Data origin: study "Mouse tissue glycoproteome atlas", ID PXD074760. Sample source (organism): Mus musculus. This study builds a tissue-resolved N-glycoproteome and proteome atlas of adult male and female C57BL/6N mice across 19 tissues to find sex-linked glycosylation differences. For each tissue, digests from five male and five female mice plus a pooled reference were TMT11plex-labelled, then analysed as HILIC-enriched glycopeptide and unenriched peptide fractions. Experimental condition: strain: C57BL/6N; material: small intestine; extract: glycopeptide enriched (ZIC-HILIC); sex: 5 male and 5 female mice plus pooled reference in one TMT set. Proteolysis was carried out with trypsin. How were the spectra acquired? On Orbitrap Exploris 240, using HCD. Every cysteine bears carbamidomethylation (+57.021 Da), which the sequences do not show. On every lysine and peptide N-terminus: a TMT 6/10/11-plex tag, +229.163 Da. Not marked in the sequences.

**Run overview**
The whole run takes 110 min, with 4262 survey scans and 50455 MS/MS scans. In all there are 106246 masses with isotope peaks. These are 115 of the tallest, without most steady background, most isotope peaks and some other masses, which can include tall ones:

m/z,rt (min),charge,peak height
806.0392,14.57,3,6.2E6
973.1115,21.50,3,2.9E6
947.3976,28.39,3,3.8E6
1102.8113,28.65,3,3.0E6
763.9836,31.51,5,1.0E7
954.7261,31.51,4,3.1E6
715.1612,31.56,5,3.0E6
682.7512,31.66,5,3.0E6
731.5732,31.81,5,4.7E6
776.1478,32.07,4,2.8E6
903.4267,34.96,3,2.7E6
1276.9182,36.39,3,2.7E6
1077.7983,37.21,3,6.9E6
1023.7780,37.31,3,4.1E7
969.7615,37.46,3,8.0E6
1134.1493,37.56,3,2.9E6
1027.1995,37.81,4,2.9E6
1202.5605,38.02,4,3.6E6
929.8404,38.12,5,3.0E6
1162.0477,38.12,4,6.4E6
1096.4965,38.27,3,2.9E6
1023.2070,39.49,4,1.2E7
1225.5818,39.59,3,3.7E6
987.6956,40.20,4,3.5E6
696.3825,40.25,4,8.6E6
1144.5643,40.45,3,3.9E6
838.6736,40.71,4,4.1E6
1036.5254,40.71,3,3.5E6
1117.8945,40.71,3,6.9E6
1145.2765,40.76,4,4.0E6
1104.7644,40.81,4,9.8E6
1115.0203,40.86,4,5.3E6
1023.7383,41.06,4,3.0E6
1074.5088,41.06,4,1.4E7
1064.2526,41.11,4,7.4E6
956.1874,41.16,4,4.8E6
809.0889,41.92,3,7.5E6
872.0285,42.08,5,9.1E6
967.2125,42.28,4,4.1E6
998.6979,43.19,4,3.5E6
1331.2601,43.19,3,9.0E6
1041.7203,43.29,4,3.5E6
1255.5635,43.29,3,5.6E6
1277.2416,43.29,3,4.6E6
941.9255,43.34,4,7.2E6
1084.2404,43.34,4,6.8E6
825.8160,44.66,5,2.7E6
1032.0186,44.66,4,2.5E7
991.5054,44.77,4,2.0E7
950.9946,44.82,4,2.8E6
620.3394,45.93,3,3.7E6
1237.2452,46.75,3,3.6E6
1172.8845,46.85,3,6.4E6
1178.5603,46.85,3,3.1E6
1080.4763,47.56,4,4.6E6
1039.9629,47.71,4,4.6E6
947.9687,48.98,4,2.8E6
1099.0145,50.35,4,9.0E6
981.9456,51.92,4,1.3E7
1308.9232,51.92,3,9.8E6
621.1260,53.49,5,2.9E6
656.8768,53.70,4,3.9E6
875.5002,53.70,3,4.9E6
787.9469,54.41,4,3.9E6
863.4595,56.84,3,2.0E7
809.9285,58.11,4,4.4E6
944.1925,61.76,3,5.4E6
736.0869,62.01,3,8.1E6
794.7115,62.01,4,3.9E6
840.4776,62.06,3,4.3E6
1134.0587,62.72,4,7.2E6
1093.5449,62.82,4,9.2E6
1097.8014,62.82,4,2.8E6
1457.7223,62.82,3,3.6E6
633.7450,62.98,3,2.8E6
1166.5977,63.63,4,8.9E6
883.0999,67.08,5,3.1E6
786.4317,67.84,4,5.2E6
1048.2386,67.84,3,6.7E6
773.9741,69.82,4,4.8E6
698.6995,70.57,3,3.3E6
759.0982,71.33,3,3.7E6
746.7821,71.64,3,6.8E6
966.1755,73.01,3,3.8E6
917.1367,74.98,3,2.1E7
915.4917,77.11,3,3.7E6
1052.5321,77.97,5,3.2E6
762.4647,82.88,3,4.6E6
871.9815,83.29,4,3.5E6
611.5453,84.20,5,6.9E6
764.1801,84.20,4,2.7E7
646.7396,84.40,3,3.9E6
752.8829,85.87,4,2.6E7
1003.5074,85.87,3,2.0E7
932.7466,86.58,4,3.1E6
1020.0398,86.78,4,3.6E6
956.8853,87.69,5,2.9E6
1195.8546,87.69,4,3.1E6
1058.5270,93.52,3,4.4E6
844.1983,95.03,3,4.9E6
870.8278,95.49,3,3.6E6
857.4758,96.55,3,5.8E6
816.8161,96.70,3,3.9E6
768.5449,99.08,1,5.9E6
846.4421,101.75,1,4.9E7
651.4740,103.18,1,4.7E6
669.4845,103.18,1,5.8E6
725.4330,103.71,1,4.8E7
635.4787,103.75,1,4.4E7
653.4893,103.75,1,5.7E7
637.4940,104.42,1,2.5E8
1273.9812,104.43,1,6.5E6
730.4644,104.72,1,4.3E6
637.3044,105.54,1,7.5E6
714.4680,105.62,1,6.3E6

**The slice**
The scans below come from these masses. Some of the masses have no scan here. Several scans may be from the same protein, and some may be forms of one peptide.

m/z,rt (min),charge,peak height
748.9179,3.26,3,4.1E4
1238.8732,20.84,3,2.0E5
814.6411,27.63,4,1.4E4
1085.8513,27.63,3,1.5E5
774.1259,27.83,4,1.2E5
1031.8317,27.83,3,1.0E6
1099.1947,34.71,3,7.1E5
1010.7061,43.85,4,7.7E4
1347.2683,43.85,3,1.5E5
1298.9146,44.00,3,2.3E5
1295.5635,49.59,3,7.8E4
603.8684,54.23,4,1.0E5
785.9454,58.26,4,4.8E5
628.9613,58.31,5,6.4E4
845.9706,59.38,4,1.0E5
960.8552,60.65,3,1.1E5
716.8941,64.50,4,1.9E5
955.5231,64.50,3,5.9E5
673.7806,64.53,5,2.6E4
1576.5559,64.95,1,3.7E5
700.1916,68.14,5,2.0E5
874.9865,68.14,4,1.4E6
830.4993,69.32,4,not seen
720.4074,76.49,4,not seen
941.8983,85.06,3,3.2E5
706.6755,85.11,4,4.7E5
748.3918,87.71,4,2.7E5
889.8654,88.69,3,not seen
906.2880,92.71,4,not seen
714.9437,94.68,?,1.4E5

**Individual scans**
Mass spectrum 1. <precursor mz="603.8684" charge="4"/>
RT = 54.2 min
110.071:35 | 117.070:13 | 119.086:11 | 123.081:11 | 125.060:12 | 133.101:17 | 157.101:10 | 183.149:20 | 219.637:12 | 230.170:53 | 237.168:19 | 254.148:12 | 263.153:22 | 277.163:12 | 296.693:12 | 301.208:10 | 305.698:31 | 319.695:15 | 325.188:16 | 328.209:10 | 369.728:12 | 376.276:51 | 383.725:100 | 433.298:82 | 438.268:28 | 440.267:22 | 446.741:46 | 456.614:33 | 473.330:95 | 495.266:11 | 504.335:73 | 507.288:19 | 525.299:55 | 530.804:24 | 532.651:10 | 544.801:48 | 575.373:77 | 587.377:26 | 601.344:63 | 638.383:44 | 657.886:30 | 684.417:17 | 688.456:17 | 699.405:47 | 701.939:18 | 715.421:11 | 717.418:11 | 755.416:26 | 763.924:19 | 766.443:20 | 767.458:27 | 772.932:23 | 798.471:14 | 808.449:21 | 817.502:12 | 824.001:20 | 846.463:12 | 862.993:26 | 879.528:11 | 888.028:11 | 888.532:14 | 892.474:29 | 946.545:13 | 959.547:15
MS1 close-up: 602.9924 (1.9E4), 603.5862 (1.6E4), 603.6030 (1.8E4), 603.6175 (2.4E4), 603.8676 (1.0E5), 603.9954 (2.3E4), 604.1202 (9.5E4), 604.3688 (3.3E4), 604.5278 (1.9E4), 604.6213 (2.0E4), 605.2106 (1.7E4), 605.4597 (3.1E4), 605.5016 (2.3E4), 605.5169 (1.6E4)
Call: AHSIQIMKVEEIAAGK (almost certain, 99%)
Fragment assignments: 110.071: H immonium | 219.637: b2++ | 230.170: whole tag | 254.148: b3-H2O++ | 263.153: b3++ | 301.208: b1+ | 319.695: b4++ | 376.276: y1+ | 383.725: b5++ | 433.298: y2+ | 438.268: b2+ | 440.267: b6++ | 456.614: b8+++ | 504.335: y3+ | 507.288: b3-H2O+ | 525.299: b3+ | 532.651: b10+++ | 575.373: y4+ | 638.383: b4+ | 684.417: b8++ | 688.456: y5+ | 701.939: y9++ | 715.421: internal KVEE | 717.418: internal MKVE | 766.443: b5+ | 767.458: y10++ | 798.471: b10++ | 817.502: y6+ | 824.001: y11++ | 862.993: b11++ | 879.528: b6+ | 888.028: y12++ | 888.532: y12++ isotope | 946.545: y7+

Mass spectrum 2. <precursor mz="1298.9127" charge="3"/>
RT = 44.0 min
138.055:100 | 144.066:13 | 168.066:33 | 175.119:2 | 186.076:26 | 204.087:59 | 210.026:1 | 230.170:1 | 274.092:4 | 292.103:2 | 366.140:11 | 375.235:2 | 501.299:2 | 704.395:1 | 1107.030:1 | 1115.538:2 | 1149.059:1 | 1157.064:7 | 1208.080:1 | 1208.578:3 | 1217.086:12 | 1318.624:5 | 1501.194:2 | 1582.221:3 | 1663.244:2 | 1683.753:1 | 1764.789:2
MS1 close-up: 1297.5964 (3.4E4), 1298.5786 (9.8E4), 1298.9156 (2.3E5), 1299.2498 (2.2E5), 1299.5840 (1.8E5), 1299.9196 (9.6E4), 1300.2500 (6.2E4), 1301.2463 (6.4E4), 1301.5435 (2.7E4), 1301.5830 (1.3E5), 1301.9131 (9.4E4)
Call: RDAMVGNYTCEVTELSR plus an N-glycan near 1664 Da; its composition is open, taking the precursor as the M+1 isotope peak (highly likely, 90%)
Fragment assignments: 138.055: HexNAc fragment oxonium | 144.066: HexNAc fragment oxonium | 168.066: HexNAc-2H2O oxonium | 175.119: y1+ | 186.076: HexNAc-H2O oxonium | 204.087: HexNAc oxonium | 230.170: whole tag | 366.140: HexHexNAc oxonium | 375.235: y3+ | 501.299: b2+ | 704.395: y6+ | 1115.538: Y0++ | 1217.086: Y1++ | 1318.624: Y2++

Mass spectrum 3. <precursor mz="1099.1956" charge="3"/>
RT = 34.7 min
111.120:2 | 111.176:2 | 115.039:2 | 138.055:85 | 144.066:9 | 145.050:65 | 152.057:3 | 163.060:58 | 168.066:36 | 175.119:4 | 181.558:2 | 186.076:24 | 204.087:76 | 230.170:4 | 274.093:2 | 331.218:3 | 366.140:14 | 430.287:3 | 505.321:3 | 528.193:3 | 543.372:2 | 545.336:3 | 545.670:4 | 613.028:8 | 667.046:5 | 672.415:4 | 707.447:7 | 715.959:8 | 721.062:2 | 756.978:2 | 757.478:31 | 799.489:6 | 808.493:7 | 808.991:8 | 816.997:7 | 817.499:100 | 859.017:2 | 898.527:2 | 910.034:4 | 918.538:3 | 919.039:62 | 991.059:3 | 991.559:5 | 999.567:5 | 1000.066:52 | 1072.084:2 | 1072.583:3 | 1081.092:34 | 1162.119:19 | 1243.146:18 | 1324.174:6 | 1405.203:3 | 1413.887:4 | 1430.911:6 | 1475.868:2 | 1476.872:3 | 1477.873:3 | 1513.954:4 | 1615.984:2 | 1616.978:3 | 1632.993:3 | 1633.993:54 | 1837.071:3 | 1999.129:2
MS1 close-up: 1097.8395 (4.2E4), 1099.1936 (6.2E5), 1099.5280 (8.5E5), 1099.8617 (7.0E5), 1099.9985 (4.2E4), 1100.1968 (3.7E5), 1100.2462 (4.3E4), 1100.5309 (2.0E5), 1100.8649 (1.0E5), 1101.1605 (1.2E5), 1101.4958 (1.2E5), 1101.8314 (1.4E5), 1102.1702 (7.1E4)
Call: TVIELKNR carrying about 1865 Da of N-glycan of unsettled composition (highly likely, 90%)
Fragment assignments: 138.055: HexNAc fragment oxonium | 144.066: HexNAc fragment oxonium | 168.066: HexNAc-2H2O oxonium | 175.119: y1+ | 186.076: HexNAc-H2O oxonium | 204.087: HexNAc oxonium | 230.170: whole tag | 331.218: b1+ | 366.140: HexHexNAc oxonium | 430.287: b2+ | 528.193: Hex2HexNAc oxonium | 543.372: b3+ | 545.336: Y1+++ | 545.670: Y1+++ isotope | 613.028: Y2+++ | 667.046: Y3+++ | 672.415: b4+ | 715.959: Y0++ | 721.062: Y4+++ | 817.499: Y1++ | 919.039: Y2++ | 1000.066: Y3++ | 1081.092: Y4++ | 1162.119: Y5++ | 1430.911: Y0+ | 1633.993: Y1+ | 1837.071: Y2+ | 1999.129: Y3+

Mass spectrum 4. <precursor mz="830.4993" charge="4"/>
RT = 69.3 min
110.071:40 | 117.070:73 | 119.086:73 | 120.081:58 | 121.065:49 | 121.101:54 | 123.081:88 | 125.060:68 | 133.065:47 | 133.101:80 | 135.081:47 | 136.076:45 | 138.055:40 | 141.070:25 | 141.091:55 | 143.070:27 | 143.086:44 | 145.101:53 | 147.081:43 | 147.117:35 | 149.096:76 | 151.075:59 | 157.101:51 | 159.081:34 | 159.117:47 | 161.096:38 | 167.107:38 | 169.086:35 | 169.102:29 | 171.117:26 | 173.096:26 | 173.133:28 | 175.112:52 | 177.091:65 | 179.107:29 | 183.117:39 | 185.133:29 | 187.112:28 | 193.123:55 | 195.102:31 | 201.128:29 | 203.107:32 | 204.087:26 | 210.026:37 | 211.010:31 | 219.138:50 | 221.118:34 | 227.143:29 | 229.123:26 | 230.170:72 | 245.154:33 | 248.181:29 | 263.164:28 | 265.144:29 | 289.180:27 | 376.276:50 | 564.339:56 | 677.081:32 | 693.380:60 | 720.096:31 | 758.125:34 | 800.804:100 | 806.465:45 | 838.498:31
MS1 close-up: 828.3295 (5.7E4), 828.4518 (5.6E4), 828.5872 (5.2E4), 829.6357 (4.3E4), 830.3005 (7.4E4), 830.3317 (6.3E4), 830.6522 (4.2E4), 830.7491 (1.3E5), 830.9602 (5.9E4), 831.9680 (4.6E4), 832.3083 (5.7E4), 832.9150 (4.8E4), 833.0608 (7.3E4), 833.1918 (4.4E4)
Call: GVITVKDGKTLNDELEIIEGMK (highly likely, 90%)
Fragment assignments: 230.170: whole tag | 376.276: y1+ | 564.339: y3+ | 677.081: b13+++ | 693.380: y4+ | 720.096: b14+++ | 800.804: b16+++ | 806.465: y5+ | 838.498: b17+++

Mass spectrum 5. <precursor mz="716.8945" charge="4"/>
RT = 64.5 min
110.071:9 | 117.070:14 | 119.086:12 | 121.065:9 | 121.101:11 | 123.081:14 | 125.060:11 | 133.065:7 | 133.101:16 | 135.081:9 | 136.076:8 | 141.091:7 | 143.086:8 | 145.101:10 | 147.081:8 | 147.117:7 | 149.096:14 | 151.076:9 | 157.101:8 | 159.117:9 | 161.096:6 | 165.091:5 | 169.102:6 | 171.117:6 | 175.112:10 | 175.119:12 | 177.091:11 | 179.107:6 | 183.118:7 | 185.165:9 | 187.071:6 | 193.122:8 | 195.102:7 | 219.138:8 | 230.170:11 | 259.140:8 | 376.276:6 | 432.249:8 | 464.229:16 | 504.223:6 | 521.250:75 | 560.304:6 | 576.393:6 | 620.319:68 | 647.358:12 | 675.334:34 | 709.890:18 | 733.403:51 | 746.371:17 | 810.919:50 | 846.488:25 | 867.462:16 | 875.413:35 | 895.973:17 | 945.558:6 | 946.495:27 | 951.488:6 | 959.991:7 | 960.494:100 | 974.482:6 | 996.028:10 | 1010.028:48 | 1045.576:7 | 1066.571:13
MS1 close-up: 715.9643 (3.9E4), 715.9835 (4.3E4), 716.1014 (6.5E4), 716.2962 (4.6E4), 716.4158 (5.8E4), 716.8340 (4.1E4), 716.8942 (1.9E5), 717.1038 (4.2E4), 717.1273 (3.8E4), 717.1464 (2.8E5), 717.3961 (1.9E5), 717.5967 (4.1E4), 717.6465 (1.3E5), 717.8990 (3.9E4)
Call: AMQDAEVSKSDIGEVILVGGMTR (almost certain, 99%)
Fragment assignments: 175.119: y1+ | 187.071: internal DA | 195.102: y3-H2O++ | 230.170: whole tag | 259.140: y2-NH3+ | 432.249: b2+ | 464.229: y4+ | 504.223: y5-NH3+ | 521.250: y5+ | 560.304: b3+ | 620.319: y6+ | 647.358: internal SKSD | 675.334: b4+ | 709.890: b9++ | 733.403: y7+ | 746.371: b5+ | 810.919: b11++ | 846.488: y8+ | 867.462: b12++ | 875.413: b6+ | 895.973: b13++ | 945.558: y9+ | 951.488: b14-H2O++ | 960.494: b14++ | 974.482: b7+ | 1010.028: b15++ | 1066.571: b16++

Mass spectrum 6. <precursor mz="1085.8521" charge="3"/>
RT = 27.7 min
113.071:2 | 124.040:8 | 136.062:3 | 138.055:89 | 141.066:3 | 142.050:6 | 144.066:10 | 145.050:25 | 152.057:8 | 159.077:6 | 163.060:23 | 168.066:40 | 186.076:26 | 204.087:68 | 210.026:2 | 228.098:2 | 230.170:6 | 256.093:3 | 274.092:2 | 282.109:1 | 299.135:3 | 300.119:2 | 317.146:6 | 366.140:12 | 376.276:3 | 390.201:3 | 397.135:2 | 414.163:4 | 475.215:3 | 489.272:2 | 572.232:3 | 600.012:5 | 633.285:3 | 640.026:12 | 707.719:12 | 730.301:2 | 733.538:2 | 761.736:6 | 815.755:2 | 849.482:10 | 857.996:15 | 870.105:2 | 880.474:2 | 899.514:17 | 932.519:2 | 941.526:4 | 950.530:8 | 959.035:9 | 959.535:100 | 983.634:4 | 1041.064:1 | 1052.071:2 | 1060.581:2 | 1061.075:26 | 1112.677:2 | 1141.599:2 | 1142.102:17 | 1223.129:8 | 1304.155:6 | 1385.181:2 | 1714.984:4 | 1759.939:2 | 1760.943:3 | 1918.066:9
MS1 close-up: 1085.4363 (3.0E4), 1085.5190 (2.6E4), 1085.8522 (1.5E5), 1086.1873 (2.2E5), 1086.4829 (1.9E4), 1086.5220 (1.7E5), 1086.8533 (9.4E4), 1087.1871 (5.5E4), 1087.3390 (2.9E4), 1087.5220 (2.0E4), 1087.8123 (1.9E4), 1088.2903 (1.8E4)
Call: CVNESYKK, glycosylated (about 1541 Da of glycan, composition uncertain) (highly likely, 90%)
Fragment assignments: 138.055: HexNAc fragment oxonium | 144.066: HexNAc fragment oxonium | 168.066: HexNAc-2H2O oxonium | 186.076: HexNAc-H2O oxonium | 204.087: HexNAc oxonium | 230.170: whole tag | 366.140: HexHexNAc oxonium | 376.276: y1+ | 390.201: b1+ | 489.272: b2+ | 640.026: Y1+++ | 707.719: Y2+++ | 733.538: y2+ | 761.736: Y3+++ | 815.755: Y4+++ | 857.996: Y0++ | 959.535: Y1++ | 983.634: y4+ | 1061.075: Y2++ | 1112.677: y5+ | 1142.102: Y3++ | 1223.129: Y4++ | 1304.155: Y5++ | 1714.984: Y0+ | 1918.066: Y1+

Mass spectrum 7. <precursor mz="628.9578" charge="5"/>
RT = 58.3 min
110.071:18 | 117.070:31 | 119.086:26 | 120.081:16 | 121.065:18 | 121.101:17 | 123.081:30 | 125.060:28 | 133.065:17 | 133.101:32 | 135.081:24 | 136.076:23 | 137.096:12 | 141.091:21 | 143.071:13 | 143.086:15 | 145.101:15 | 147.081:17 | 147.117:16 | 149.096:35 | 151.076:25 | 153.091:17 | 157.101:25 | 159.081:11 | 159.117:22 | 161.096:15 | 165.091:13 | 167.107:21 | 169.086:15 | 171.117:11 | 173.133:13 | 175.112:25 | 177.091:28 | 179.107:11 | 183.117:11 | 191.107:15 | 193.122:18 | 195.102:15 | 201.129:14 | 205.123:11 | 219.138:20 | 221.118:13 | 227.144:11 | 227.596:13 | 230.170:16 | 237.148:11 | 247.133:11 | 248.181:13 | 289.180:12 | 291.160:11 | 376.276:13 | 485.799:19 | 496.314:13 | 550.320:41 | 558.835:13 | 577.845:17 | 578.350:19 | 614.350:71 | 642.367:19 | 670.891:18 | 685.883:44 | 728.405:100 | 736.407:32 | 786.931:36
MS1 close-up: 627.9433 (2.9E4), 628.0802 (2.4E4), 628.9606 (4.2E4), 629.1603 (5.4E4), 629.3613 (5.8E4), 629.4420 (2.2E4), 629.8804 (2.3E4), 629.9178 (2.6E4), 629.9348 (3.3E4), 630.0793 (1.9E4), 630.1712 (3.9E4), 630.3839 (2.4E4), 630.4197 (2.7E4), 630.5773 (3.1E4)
Call: RIQEITEQLDITTSEYEKEK (almost certain, 99%)
Fragment assignments: 136.076: Y immonium | 230.170: whole tag | 376.276: y1+ | 485.799: b6++ | 496.314: y4++ | 550.320: b7++ | 577.845: y5++ | 578.350: y5++ isotope | 614.350: b8++ | 642.367: y6++ | 670.891: b9++ | 685.883: y7++ | 728.405: b10++ | 736.407: y8++ | 786.931: y9++

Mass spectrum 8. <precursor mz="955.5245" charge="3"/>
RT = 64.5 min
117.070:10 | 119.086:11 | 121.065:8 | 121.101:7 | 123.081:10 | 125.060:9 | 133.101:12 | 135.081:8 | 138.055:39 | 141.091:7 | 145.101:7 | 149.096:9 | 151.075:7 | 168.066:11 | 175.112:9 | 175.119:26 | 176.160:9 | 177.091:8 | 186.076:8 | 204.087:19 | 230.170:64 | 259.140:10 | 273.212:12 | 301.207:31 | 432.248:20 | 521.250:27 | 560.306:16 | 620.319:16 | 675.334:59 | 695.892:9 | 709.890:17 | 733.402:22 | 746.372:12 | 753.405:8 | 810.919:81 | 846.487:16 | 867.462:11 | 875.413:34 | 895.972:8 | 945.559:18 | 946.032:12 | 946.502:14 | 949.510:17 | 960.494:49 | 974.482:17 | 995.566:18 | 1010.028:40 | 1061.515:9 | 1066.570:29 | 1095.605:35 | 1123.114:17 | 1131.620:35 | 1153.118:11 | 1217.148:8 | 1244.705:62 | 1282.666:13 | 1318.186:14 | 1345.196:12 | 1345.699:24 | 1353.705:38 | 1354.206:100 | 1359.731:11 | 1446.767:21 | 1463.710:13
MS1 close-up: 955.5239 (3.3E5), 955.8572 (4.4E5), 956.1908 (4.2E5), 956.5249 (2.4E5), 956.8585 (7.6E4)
Same neutral mass as scan 5, at another charge and at about the same time. The peaks in common include that scan's b15++, b16++, y1+, y5+, y6+, y7+, y8+ and y9+.
Call: AMQDAEVSKSDIGEVILVGGMTR (almost certain, 99%)
Fragment assignments: 175.119: y1+ | 230.170: whole tag | 259.140: y2-NH3+ | 273.212: a1+ | 301.207: b1+ | 432.248: b2+ | 521.250: y5+ | 560.306: b3+ | 620.319: y6+ | 675.334: b4+ | 709.890: b9++ | 733.402: y7+ | 746.372: b5+ | 753.405: b10++ | 810.919: b11++ | 846.487: y8+ | 867.462: b12++ | 875.413: b6+ | 895.972: b13++ | 945.559: y9+ | 946.032: y16++ | 949.510: prec-H2O+++ | 960.494: b14++ | 974.482: b7+ | 995.566: y17++ | 1010.028: b15++ | 1061.515: b8+ | 1066.570: b16++ | 1095.605: y19++ | 1123.114: b17++ | 1131.620: y11+ | 1153.118: y20++ | 1217.148: y21++ | 1244.705: y12+ | 1282.666: y22++ | 1359.731: y13+ | 1446.767: y14+

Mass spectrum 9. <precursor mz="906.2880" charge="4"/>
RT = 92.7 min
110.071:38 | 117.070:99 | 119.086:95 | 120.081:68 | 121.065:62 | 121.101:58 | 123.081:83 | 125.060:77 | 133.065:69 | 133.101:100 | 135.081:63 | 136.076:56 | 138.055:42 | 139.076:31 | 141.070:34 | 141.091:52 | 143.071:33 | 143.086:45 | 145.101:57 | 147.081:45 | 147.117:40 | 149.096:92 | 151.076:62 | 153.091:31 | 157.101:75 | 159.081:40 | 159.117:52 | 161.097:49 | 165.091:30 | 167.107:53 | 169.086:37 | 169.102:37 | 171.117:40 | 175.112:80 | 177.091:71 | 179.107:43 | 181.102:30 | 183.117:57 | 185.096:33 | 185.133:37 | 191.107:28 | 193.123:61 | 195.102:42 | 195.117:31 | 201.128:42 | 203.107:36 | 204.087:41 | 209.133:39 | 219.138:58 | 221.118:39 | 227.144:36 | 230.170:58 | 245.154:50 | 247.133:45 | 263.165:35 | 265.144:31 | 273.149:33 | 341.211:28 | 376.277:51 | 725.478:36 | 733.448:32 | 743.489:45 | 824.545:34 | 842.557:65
Call: SILLSVPLLVVDNKQEIAEAQQLITICR (about even, 60%); alternatively something else (about even, 40%)
Fragment assignments: 230.170: whole tag | 725.478: b5-H2O+ | 743.489: b5+ | 824.545: b6-H2O+ | 842.557: b6+

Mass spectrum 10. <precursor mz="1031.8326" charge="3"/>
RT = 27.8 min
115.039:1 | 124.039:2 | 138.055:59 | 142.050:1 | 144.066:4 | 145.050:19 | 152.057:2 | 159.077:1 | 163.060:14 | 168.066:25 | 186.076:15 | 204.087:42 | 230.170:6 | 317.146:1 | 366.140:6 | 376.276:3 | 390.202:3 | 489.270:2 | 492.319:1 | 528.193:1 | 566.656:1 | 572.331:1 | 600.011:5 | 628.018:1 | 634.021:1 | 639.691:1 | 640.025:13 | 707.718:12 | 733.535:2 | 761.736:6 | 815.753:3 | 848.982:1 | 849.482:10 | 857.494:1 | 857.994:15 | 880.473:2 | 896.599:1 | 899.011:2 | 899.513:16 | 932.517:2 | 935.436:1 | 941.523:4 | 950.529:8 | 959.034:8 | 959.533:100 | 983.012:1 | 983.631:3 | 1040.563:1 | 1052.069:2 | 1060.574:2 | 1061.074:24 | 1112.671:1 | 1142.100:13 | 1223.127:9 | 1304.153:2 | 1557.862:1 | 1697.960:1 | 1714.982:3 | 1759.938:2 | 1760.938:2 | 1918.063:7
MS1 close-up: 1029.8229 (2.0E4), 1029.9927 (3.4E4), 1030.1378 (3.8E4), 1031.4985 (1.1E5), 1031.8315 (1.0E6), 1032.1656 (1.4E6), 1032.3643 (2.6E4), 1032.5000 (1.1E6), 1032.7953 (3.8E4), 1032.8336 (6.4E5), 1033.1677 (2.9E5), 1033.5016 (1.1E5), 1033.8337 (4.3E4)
Call: CVNESYKK carrying about 1379 Da of N-glycan of unsettled composition (highly likely, 90%)
Fragment assignments: 138.055: HexNAc fragment oxonium | 144.066: HexNAc fragment oxonium | 168.066: HexNAc-2H2O oxonium | 186.076: HexNAc-H2O oxonium | 204.087: HexNAc oxonium | 230.170: whole tag | 366.140: HexHexNAc oxonium | 376.276: y1+ | 390.202: b1+ | 489.270: b2+ | 492.319: y4++ | 528.193: Hex2HexNAc oxonium | 572.331: Y0+++ | 640.025: Y1+++ | 707.718: Y2+++ | 733.535: y2+ | 761.736: Y3+++ | 815.753: Y4+++ | 857.994: Y0++ | 896.599: y3+ | 959.533: Y1++ | 983.631: y4+ | 1061.074: Y2++ | 1112.671: y5+ | 1142.100: Y3++ | 1223.127: Y4++ | 1304.153: Y5++ | 1714.982: Y0+ | 1918.063: Y1+

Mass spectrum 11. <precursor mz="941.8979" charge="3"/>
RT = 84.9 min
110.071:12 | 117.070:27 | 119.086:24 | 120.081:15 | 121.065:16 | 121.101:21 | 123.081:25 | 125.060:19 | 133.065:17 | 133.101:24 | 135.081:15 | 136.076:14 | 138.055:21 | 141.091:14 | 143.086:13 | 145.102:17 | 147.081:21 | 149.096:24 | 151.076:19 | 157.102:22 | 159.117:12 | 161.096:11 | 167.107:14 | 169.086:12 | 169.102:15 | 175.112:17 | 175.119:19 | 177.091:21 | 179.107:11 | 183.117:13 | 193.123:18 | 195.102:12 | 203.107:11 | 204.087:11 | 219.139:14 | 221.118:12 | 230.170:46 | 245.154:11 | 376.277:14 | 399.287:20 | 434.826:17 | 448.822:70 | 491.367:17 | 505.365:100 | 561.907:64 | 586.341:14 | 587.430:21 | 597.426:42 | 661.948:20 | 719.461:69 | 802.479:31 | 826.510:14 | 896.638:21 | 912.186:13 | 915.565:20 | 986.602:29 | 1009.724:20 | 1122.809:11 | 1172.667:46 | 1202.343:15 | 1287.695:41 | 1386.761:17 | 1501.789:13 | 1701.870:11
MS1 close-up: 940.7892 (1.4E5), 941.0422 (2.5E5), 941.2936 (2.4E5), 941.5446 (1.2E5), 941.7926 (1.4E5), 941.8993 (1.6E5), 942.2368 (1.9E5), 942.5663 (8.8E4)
Call: KPLVIIAEDVDGEALSTLVLNR (almost certain, 99%)
Fragment assignments: 175.119: y1+ | 230.170: whole tag | 399.287: b3++ | 448.822: b4++ | 505.365: b5++ | 561.907: b6++ | 587.430: b1+ | 597.426: b7++ | 661.948: b8++ | 719.461: b9++ | 802.479: y7+ | 826.510: b11++ | 896.638: b4+ | 915.565: y8+ | 986.602: y9+ | 1009.724: b5+ | 1122.809: b6+ | 1172.667: y11+ | 1287.695: y12+ | 1386.761: y13+ | 1501.789: y14+ | 1701.870: y16+

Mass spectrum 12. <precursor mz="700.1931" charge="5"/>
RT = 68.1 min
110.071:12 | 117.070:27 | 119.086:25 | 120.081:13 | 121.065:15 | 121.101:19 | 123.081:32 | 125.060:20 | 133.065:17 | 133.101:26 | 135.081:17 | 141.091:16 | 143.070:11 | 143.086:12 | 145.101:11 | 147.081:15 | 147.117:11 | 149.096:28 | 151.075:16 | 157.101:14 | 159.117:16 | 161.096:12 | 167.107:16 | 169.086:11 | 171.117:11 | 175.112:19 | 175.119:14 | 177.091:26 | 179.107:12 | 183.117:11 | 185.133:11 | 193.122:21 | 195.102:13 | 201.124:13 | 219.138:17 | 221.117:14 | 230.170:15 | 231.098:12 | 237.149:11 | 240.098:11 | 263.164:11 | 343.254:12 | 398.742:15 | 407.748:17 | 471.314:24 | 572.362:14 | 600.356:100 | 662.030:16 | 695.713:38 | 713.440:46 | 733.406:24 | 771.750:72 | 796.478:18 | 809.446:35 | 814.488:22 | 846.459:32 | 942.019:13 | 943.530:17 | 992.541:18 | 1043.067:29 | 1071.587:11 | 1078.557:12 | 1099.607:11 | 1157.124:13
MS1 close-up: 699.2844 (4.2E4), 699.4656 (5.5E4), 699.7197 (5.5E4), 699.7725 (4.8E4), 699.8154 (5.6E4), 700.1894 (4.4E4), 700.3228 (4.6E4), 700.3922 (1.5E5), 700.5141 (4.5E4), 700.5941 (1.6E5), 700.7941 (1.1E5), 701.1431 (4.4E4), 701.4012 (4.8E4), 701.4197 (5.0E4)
Call: IQEITEQLDITTSEYEKEKLNER (almost certain, 99%)
Fragment assignments: 175.119: y1+ | 230.170: whole tag | 231.098: internal TE | 343.254: b1+ | 471.314: b2+ | 572.362: a3+ | 600.356: b3+ | 662.030: y12+++ | 695.713: y13+++ | 713.440: b4+ | 733.406: y14+++ | 771.750: y15+++ | 796.478: b5-H2O+ | 809.446: y16+++ | 814.488: b5+ | 942.019: y11++ | 943.530: b6+ | 992.541: y12++ | 1043.067: y13++ | 1071.587: b7+ | 1099.607: y14++ | 1157.124: y15++

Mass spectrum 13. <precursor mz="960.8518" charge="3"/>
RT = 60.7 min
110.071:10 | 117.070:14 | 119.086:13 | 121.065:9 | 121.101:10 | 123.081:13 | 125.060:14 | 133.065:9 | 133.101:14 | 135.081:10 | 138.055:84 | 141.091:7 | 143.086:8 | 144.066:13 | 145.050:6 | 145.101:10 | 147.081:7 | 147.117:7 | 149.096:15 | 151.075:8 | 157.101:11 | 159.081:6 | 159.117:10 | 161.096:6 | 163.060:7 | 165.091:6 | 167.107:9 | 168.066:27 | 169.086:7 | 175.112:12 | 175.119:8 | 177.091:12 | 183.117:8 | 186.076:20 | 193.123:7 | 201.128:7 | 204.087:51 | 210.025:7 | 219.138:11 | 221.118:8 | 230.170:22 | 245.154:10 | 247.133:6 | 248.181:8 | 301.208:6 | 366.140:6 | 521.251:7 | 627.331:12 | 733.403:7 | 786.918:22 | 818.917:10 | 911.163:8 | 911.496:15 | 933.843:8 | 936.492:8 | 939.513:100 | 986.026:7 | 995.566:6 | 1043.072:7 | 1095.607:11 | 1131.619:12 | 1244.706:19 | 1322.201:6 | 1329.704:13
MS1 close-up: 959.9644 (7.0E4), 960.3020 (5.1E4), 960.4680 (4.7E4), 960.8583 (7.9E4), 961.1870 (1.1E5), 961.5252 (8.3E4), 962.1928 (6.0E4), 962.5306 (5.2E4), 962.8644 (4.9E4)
Compared with scan 8, the neutral mass is about 15.98 Da heavier. Recurring here: that scan's b1+, y1+, y5+, y7+, y11+, y12+, y17++ and y19++. Moved by the same mass, divided by the ion's charge: that scan's b11++ to 818.917.
Call: AM[+15.9949]QDAEVSKSDIGEVILVGGMTR (highly likely, 90%)
Fragment assignments: 175.119: y1+ | 230.170: whole tag | 301.208: b1+ | 521.251: y5+ | 627.331: b4-CH4SO+ | 733.403: y7+ | 818.917: b11++ | 939.513: prec-CH4SO+++ | 995.566: y17++ | 1095.607: y19++ | 1131.619: y11+ | 1244.706: y12+

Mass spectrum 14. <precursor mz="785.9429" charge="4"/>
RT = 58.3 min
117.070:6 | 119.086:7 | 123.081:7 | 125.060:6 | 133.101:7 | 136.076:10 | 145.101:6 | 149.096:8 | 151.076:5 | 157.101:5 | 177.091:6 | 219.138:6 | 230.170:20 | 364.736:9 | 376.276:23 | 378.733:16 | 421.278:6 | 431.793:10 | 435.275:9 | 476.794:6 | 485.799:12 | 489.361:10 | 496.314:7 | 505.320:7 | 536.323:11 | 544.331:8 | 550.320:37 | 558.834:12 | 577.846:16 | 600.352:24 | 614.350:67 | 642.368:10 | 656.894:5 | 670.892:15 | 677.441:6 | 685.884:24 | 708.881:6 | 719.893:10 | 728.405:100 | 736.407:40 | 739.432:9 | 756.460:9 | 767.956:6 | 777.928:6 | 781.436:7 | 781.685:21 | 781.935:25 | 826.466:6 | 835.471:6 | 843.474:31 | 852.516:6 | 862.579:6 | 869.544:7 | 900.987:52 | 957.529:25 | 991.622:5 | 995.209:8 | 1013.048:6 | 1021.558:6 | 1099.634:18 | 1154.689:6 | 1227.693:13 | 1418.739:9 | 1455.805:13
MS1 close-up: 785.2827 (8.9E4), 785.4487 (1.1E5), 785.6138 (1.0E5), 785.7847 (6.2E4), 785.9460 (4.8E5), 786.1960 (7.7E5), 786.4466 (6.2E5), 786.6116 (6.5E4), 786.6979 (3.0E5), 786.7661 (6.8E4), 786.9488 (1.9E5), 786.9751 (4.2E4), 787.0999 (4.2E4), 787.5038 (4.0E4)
Same neutral mass as scan 7, at another charge and at about the same time. Shared peaks include that scan's b9++, b10++, y1+, y4++, y5++, y6++, y7++ and y8++.
Call: RIQEITEQLDITTSEYEKEK (almost certain, 99%)
Fragment assignments: 136.076: Y immonium | 230.170: whole tag | 376.276: y1+ | 378.733: b4++ | 431.793: y3++ | 435.275: b5++ | 476.794: b6-H2O++ | 485.799: b6++ | 496.314: y4++ | 505.320: y2+ | 550.320: b7++ | 577.846: y5++ | 614.350: b8++ | 642.368: y6++ | 670.892: b9++ | 685.884: y7++ | 719.893: b10-NH3++ | 728.405: b10++ | 736.407: y8++ | 739.432: b4-NH3+ | 756.460: b4+ | 777.928: y9-H2O++ | 781.436: prec-H2O++++ | 781.685: prec-NH3++++ | 781.935: prec-NH3++++ isotope | 826.466: b12-H2O++ | 835.471: b12++ | 843.474: y10++ | 852.516: b5-NH3+ | 862.579: y3+ | 869.544: b5+ | 900.987: y11++ | 957.529: y12++ | 991.622: y4+ | 1013.048: y13-NH3++ | 1021.558: y13++ | 1099.634: b7+ | 1154.689: y5+ | 1227.693: b8+ | 1455.805: b10+

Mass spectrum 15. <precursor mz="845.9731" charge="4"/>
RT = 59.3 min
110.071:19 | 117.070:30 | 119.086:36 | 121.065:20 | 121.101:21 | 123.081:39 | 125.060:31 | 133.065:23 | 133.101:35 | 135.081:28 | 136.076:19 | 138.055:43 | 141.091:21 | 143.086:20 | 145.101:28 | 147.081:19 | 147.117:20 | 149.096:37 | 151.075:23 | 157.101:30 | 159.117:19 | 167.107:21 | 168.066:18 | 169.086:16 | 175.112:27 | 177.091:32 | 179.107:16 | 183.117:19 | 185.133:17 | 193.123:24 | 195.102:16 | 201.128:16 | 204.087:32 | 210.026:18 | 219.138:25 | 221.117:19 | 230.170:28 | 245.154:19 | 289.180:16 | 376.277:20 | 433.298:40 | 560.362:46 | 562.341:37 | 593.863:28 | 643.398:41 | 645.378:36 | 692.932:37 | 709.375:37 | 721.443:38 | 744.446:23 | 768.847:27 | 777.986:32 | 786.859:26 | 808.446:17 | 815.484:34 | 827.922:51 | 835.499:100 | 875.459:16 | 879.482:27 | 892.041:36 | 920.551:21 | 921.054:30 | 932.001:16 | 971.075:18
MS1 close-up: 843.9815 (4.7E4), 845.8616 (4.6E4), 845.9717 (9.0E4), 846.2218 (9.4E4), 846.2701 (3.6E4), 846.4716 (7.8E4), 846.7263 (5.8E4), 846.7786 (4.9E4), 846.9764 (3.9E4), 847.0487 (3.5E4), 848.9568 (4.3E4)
Call: ASEAIKGAVVGIDLGTTNSCVAVM[+15.9949]EGK (almost certain, 99%)
Fragment assignments: 230.170: whole tag | 376.277: y1+ | 433.298: y2+ | 562.341: y3+ | 593.863: b8++ | 643.398: b9++ | 645.378: y4-CH4SO+ | 692.932: b10++ | 709.375: y4+ | 721.443: b11++ | 744.446: y5-CH4SO+ | 777.986: b12++ | 808.446: y5+ | 815.484: y6-CH4SO+ | 835.499: b13++ | 879.482: y6+ | 892.041: b14++ | 920.551: b15++ | 921.054: b15++ isotope | 971.075: b16++

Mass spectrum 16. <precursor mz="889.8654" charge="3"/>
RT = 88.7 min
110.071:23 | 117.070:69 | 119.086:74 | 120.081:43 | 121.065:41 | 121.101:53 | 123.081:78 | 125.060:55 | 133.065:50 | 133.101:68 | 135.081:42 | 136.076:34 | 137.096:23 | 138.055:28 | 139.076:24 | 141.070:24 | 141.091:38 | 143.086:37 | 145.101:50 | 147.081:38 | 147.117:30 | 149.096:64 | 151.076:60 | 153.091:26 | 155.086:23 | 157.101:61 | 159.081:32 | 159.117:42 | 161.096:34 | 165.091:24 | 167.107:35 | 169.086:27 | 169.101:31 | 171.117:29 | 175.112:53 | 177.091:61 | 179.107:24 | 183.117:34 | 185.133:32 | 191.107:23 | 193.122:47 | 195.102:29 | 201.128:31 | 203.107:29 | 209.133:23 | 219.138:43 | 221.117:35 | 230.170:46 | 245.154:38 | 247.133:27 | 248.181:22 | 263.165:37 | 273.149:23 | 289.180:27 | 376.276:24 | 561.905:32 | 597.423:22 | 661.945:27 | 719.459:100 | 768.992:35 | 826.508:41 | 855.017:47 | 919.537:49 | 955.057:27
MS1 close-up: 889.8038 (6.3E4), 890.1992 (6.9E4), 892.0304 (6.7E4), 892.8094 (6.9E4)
Relative to scan 11, the neutral mass is about 156.10 Da lighter. Shared peaks include that scan's b6++, b7++, b8++, b9++ and b11++.
Call: KPLVIIAEDVDGEALSTLVLN (highly likely, 85%); alternatively something else (less likely, 15%)
Fragment assignments: 230.170: whole tag | 561.905: b6++ | 597.423: b7++ | 661.945: b8++ | 719.459: b9++ | 768.992: b10++ | 826.508: b11++ | 855.017: b12++ | 919.537: b13++ | 955.057: b14++

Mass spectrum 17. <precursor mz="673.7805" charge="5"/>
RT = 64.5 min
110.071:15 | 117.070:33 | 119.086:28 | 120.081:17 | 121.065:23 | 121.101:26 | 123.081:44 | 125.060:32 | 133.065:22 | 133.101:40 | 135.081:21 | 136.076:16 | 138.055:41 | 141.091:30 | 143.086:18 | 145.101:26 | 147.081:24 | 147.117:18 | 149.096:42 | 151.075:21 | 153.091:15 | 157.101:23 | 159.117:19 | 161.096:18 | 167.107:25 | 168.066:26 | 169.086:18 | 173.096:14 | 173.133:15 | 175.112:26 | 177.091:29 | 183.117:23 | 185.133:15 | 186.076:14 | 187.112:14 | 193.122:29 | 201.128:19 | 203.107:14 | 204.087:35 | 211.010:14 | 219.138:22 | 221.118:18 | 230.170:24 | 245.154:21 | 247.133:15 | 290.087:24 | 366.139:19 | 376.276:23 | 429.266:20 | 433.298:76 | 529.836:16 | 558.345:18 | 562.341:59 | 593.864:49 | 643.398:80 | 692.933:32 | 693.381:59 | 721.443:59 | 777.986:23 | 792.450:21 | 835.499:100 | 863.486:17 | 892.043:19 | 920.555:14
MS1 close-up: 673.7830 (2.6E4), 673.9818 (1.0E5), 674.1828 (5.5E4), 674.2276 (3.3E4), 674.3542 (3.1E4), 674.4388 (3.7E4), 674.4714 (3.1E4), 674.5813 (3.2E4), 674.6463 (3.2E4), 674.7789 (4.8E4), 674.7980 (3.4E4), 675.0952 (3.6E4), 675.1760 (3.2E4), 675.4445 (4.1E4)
Compared with scan 15, the neutral mass is about 16.00 Da lighter. Shared peaks include that scan's b11++, b12++, b13++, b14++, b15++, y1+, y2+ and y3+. Shifted by that mass: that scan's y4+ to 693.381, y5+ to 792.450, y6+ to 863.486.
Call: ASEAIKGAVVGIDLGTTNSCVAVMEGK (almost certain, 99%)
Fragment assignments: 230.170: whole tag | 376.276: y1+ | 433.298: y2+ | 529.836: b6++ | 558.345: b7++ | 562.341: y3+ | 593.864: b8++ | 643.398: b9++ | 692.933: b10++ | 693.381: y4+ | 721.443: b11++ | 777.986: b12++ | 792.450: y5+ | 835.499: b13++ | 863.486: y6+ | 892.043: b14++ | 920.555: b15++

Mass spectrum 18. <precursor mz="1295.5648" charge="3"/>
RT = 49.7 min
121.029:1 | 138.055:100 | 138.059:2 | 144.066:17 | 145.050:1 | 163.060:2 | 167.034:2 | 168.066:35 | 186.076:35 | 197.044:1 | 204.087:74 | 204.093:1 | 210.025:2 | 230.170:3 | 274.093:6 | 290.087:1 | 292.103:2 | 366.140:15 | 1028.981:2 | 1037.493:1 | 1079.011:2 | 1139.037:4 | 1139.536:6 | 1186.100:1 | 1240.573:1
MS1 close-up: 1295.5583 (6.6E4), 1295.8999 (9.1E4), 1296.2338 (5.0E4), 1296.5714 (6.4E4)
Call: unknown

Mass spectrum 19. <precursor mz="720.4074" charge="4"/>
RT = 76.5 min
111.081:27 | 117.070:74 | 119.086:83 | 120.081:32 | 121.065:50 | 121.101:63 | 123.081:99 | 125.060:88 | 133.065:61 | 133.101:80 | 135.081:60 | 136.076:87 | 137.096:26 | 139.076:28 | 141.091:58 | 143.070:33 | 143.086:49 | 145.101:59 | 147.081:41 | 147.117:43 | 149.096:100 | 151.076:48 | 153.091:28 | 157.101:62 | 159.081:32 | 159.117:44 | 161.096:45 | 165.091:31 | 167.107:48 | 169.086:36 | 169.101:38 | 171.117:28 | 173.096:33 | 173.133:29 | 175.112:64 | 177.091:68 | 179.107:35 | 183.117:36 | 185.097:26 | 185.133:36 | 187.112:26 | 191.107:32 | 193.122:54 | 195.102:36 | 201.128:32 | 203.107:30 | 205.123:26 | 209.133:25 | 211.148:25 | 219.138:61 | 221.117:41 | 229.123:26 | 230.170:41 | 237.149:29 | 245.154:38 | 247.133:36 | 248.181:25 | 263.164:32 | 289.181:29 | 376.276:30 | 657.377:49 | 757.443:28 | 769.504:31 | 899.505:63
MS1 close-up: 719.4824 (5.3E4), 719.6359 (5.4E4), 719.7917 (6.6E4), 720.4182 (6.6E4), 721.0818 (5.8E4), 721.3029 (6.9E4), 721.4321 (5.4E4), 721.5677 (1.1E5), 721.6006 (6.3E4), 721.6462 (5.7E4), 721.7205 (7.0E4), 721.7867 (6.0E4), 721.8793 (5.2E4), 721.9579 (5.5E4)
Call: IAQDLEM[+15.9949]YGVNYFEIKNK (about even, 60%); alternatively something else (about even, 40%)
Fragment assignments: 120.081: F immonium | 136.076: Y immonium | 230.170: whole tag | 237.149: y2-NH3++ | 376.276: y1+ | 657.377: b4+ | 757.443: y8++ | 899.505: b6+

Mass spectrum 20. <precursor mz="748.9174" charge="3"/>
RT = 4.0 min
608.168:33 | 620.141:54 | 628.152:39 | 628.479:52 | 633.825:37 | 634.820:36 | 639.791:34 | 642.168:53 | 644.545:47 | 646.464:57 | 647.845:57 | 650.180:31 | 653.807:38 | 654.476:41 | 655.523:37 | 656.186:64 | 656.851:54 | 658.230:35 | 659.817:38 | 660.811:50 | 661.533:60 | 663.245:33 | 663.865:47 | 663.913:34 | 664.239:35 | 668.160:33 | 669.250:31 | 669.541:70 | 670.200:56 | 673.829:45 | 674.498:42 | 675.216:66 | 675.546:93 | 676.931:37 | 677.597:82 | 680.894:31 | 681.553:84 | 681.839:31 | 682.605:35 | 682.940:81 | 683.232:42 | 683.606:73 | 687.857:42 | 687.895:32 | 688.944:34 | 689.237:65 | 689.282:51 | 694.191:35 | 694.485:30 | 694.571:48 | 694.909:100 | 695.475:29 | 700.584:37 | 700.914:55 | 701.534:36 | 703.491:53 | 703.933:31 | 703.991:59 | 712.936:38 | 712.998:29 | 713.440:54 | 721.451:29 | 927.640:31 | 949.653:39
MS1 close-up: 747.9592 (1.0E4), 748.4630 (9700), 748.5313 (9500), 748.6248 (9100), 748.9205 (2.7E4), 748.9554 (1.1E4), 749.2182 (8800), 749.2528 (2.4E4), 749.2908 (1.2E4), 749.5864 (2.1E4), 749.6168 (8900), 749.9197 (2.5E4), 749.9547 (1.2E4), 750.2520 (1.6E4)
Call: no peptide assigned

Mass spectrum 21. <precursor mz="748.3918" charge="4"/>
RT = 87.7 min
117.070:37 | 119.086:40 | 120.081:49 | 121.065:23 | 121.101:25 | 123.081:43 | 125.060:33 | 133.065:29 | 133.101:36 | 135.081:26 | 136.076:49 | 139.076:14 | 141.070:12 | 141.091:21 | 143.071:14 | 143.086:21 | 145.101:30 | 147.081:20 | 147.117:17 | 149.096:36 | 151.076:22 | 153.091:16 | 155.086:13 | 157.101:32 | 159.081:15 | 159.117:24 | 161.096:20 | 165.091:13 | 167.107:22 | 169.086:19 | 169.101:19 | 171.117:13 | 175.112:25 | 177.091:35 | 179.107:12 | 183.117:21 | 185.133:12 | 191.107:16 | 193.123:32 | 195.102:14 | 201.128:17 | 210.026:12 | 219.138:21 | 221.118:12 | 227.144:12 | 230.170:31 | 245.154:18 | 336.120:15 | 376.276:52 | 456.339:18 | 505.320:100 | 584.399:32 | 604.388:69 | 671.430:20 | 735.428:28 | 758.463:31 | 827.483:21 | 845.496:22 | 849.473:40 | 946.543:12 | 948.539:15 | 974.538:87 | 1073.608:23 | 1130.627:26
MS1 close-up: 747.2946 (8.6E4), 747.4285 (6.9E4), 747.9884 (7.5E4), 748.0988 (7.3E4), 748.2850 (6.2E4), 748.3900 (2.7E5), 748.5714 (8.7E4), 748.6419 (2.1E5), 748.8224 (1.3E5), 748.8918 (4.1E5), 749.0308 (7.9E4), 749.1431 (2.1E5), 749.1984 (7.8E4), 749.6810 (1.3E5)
Call: ILQSSSEVGYDAMLGDFVNMVEK (almost certain, 99%)
Fragment assignments: 120.081: F immonium | 136.076: Y immonium | 230.170: whole tag | 336.120: internal GYD | 376.276: y1+ | 456.339: b2+ | 505.320: y2+ | 584.399: b3+ | 604.388: y3+ | 671.430: b4+ | 735.428: y4+ | 758.463: b5+ | 827.483: b6-H2O+ | 845.496: b6+ | 849.473: y5+ | 946.543: a7+ | 948.539: y6+ | 974.538: b7+ | 1073.608: b8+ | 1130.627: b9+

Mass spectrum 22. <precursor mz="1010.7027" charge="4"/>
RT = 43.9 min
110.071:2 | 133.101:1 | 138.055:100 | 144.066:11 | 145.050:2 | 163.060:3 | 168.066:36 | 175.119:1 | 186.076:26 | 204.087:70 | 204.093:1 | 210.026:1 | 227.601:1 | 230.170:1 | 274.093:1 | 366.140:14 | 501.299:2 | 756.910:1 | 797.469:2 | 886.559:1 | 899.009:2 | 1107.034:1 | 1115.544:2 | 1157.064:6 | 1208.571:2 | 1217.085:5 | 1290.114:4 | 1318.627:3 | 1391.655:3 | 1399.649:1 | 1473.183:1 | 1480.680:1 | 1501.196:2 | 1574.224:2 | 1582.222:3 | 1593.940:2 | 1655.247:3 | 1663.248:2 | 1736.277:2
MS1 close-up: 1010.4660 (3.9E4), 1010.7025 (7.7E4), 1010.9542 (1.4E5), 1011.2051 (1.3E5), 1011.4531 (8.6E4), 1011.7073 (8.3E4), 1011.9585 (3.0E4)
Call: unknown

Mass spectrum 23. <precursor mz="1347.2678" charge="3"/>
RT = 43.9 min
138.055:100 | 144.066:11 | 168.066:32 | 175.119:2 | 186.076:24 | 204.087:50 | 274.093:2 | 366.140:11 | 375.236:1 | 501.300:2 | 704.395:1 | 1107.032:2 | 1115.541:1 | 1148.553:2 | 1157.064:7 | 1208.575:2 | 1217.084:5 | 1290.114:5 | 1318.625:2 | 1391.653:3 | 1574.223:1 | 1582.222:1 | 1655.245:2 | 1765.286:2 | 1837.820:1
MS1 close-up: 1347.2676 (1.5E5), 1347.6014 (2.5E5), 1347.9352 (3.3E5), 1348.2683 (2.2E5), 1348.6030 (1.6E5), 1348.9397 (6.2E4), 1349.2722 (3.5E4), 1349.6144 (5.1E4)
Call: RDAMVGNYTCEVTELSR plus an N-glycan near 1810 Da; its composition is open (highly likely, 90%)
Fragment assignments: 138.055: HexNAc fragment oxonium | 144.066: HexNAc fragment oxonium | 168.066: HexNAc-2H2O oxonium | 175.119: y1+ | 186.076: HexNAc-H2O oxonium | 204.087: HexNAc oxonium | 366.140: HexHexNAc oxonium | 375.236: y3+ | 501.300: b2+ | 704.395: y6+ | 1115.541: Y0++ | 1217.084: Y1++ | 1290.114: Y1+Fuc++ | 1318.625: Y2++ | 1391.653: Y2+Fuc++ | 1837.820: b14-H2O+

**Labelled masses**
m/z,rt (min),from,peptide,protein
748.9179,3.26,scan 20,unlabelled,-
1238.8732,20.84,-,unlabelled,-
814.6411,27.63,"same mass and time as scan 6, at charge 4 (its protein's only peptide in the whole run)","CVNESYKK with an N-glycan of about 1541 Da, composition not settled",Ppt1 (rests on one peptide)
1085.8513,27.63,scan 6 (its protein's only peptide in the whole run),CVNESYKK plus an N-glycan near 1541 Da; its composition is open,Ppt1 (rests on one peptide)
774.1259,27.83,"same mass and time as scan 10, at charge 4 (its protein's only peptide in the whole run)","CVNESYKK with an N-glycan of about 1379 Da, composition not settled",Ppt1 (rests on one peptide)
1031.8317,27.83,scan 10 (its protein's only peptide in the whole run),"CVNESYKK with an N-glycan of about 1379 Da, composition not settled",Ppt1 (rests on one peptide)
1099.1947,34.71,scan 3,TVIELKNR carrying about 1865 Da of N-glycan of unsettled composition,Cd47
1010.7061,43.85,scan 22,unlabelled,-
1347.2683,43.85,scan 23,"RDAMVGNYTCEVTELSR with an N-glycan of about 1810 Da, composition not settled",Cd47
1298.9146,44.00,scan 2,"RDAMVGNYTCEVTELSR plus an N-glycan near 1664 Da; its composition is open, taking the precursor as the M+1 isotope peak",Cd47
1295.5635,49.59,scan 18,unlabelled,-
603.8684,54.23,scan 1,AHSIQIMKVEEIAAGK,Rpl18a
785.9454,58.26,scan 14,RIQEITEQLDITTSEYEKEK,Hspd1
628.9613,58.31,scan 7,RIQEITEQLDITTSEYEKEK,Hspd1
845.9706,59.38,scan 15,ASEAIKGAVVGIDLGTTNSCVAVM[+15.9949]EGK,Hspa9
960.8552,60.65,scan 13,AM[+15.9949]QDAEVSKSDIGEVILVGGMTR,Hspa9
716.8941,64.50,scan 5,AMQDAEVSKSDIGEVILVGGMTR,Hspa9
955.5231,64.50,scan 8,AMQDAEVSKSDIGEVILVGGMTR,Hspa9
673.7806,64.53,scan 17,ASEAIKGAVVGIDLGTTNSCVAVMEGK,Hspa9
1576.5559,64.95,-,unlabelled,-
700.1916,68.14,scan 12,IQEITEQLDITTSEYEKEKLNER,Hspd1
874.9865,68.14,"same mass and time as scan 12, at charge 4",IQEITEQLDITTSEYEKEKLNER,Hspd1
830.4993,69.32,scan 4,GVITVKDGKTLNDELEIIEGMK,Hspd1
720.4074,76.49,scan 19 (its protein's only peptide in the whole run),IAQDLEM[+15.9949]YGVNYFEIKNK (uncertain),"Rdx, if the peptide is right (rests on one peptide)"
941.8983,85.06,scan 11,KPLVIIAEDVDGEALSTLVLNR,Hspd1
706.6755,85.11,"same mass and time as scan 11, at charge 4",KPLVIIAEDVDGEALSTLVLNR,Hspd1
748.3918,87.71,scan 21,ILQSSSEVGYDAMLGDFVNMVEK,Hspd1
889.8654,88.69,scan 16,KPLVIIAEDVDGEALSTLVLN,Hspd1
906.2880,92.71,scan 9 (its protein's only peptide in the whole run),SILLSVPLLVVDNKQEIAEAQQLITICR (uncertain),"Copa, if the peptide is right (rests on one peptide)"
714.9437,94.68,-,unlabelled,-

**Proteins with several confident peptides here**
- Scans 2, 3 and 23: 2 peptides of Leukocyte surface antigen CD47 (Cd47, Q61735). These scans cover residues 103-119 and 123-130 of its 303 residues.
- Scans 4, 7, 11, 12, 14, 16 and 21: 6 peptides of 60 kDa heat shock protein, mitochondrial (Hspd1, P63038). These scans cover residues 197-218, 269-290, 370-393 and 494-516 of its 573 residues.
- Scans 5, 8, 13, 15 and 17: 2 peptides of Stress-70 protein, mitochondrial (Hspa9, P38647). These scans cover residues 47-73 and 369-391 of its 679 residues.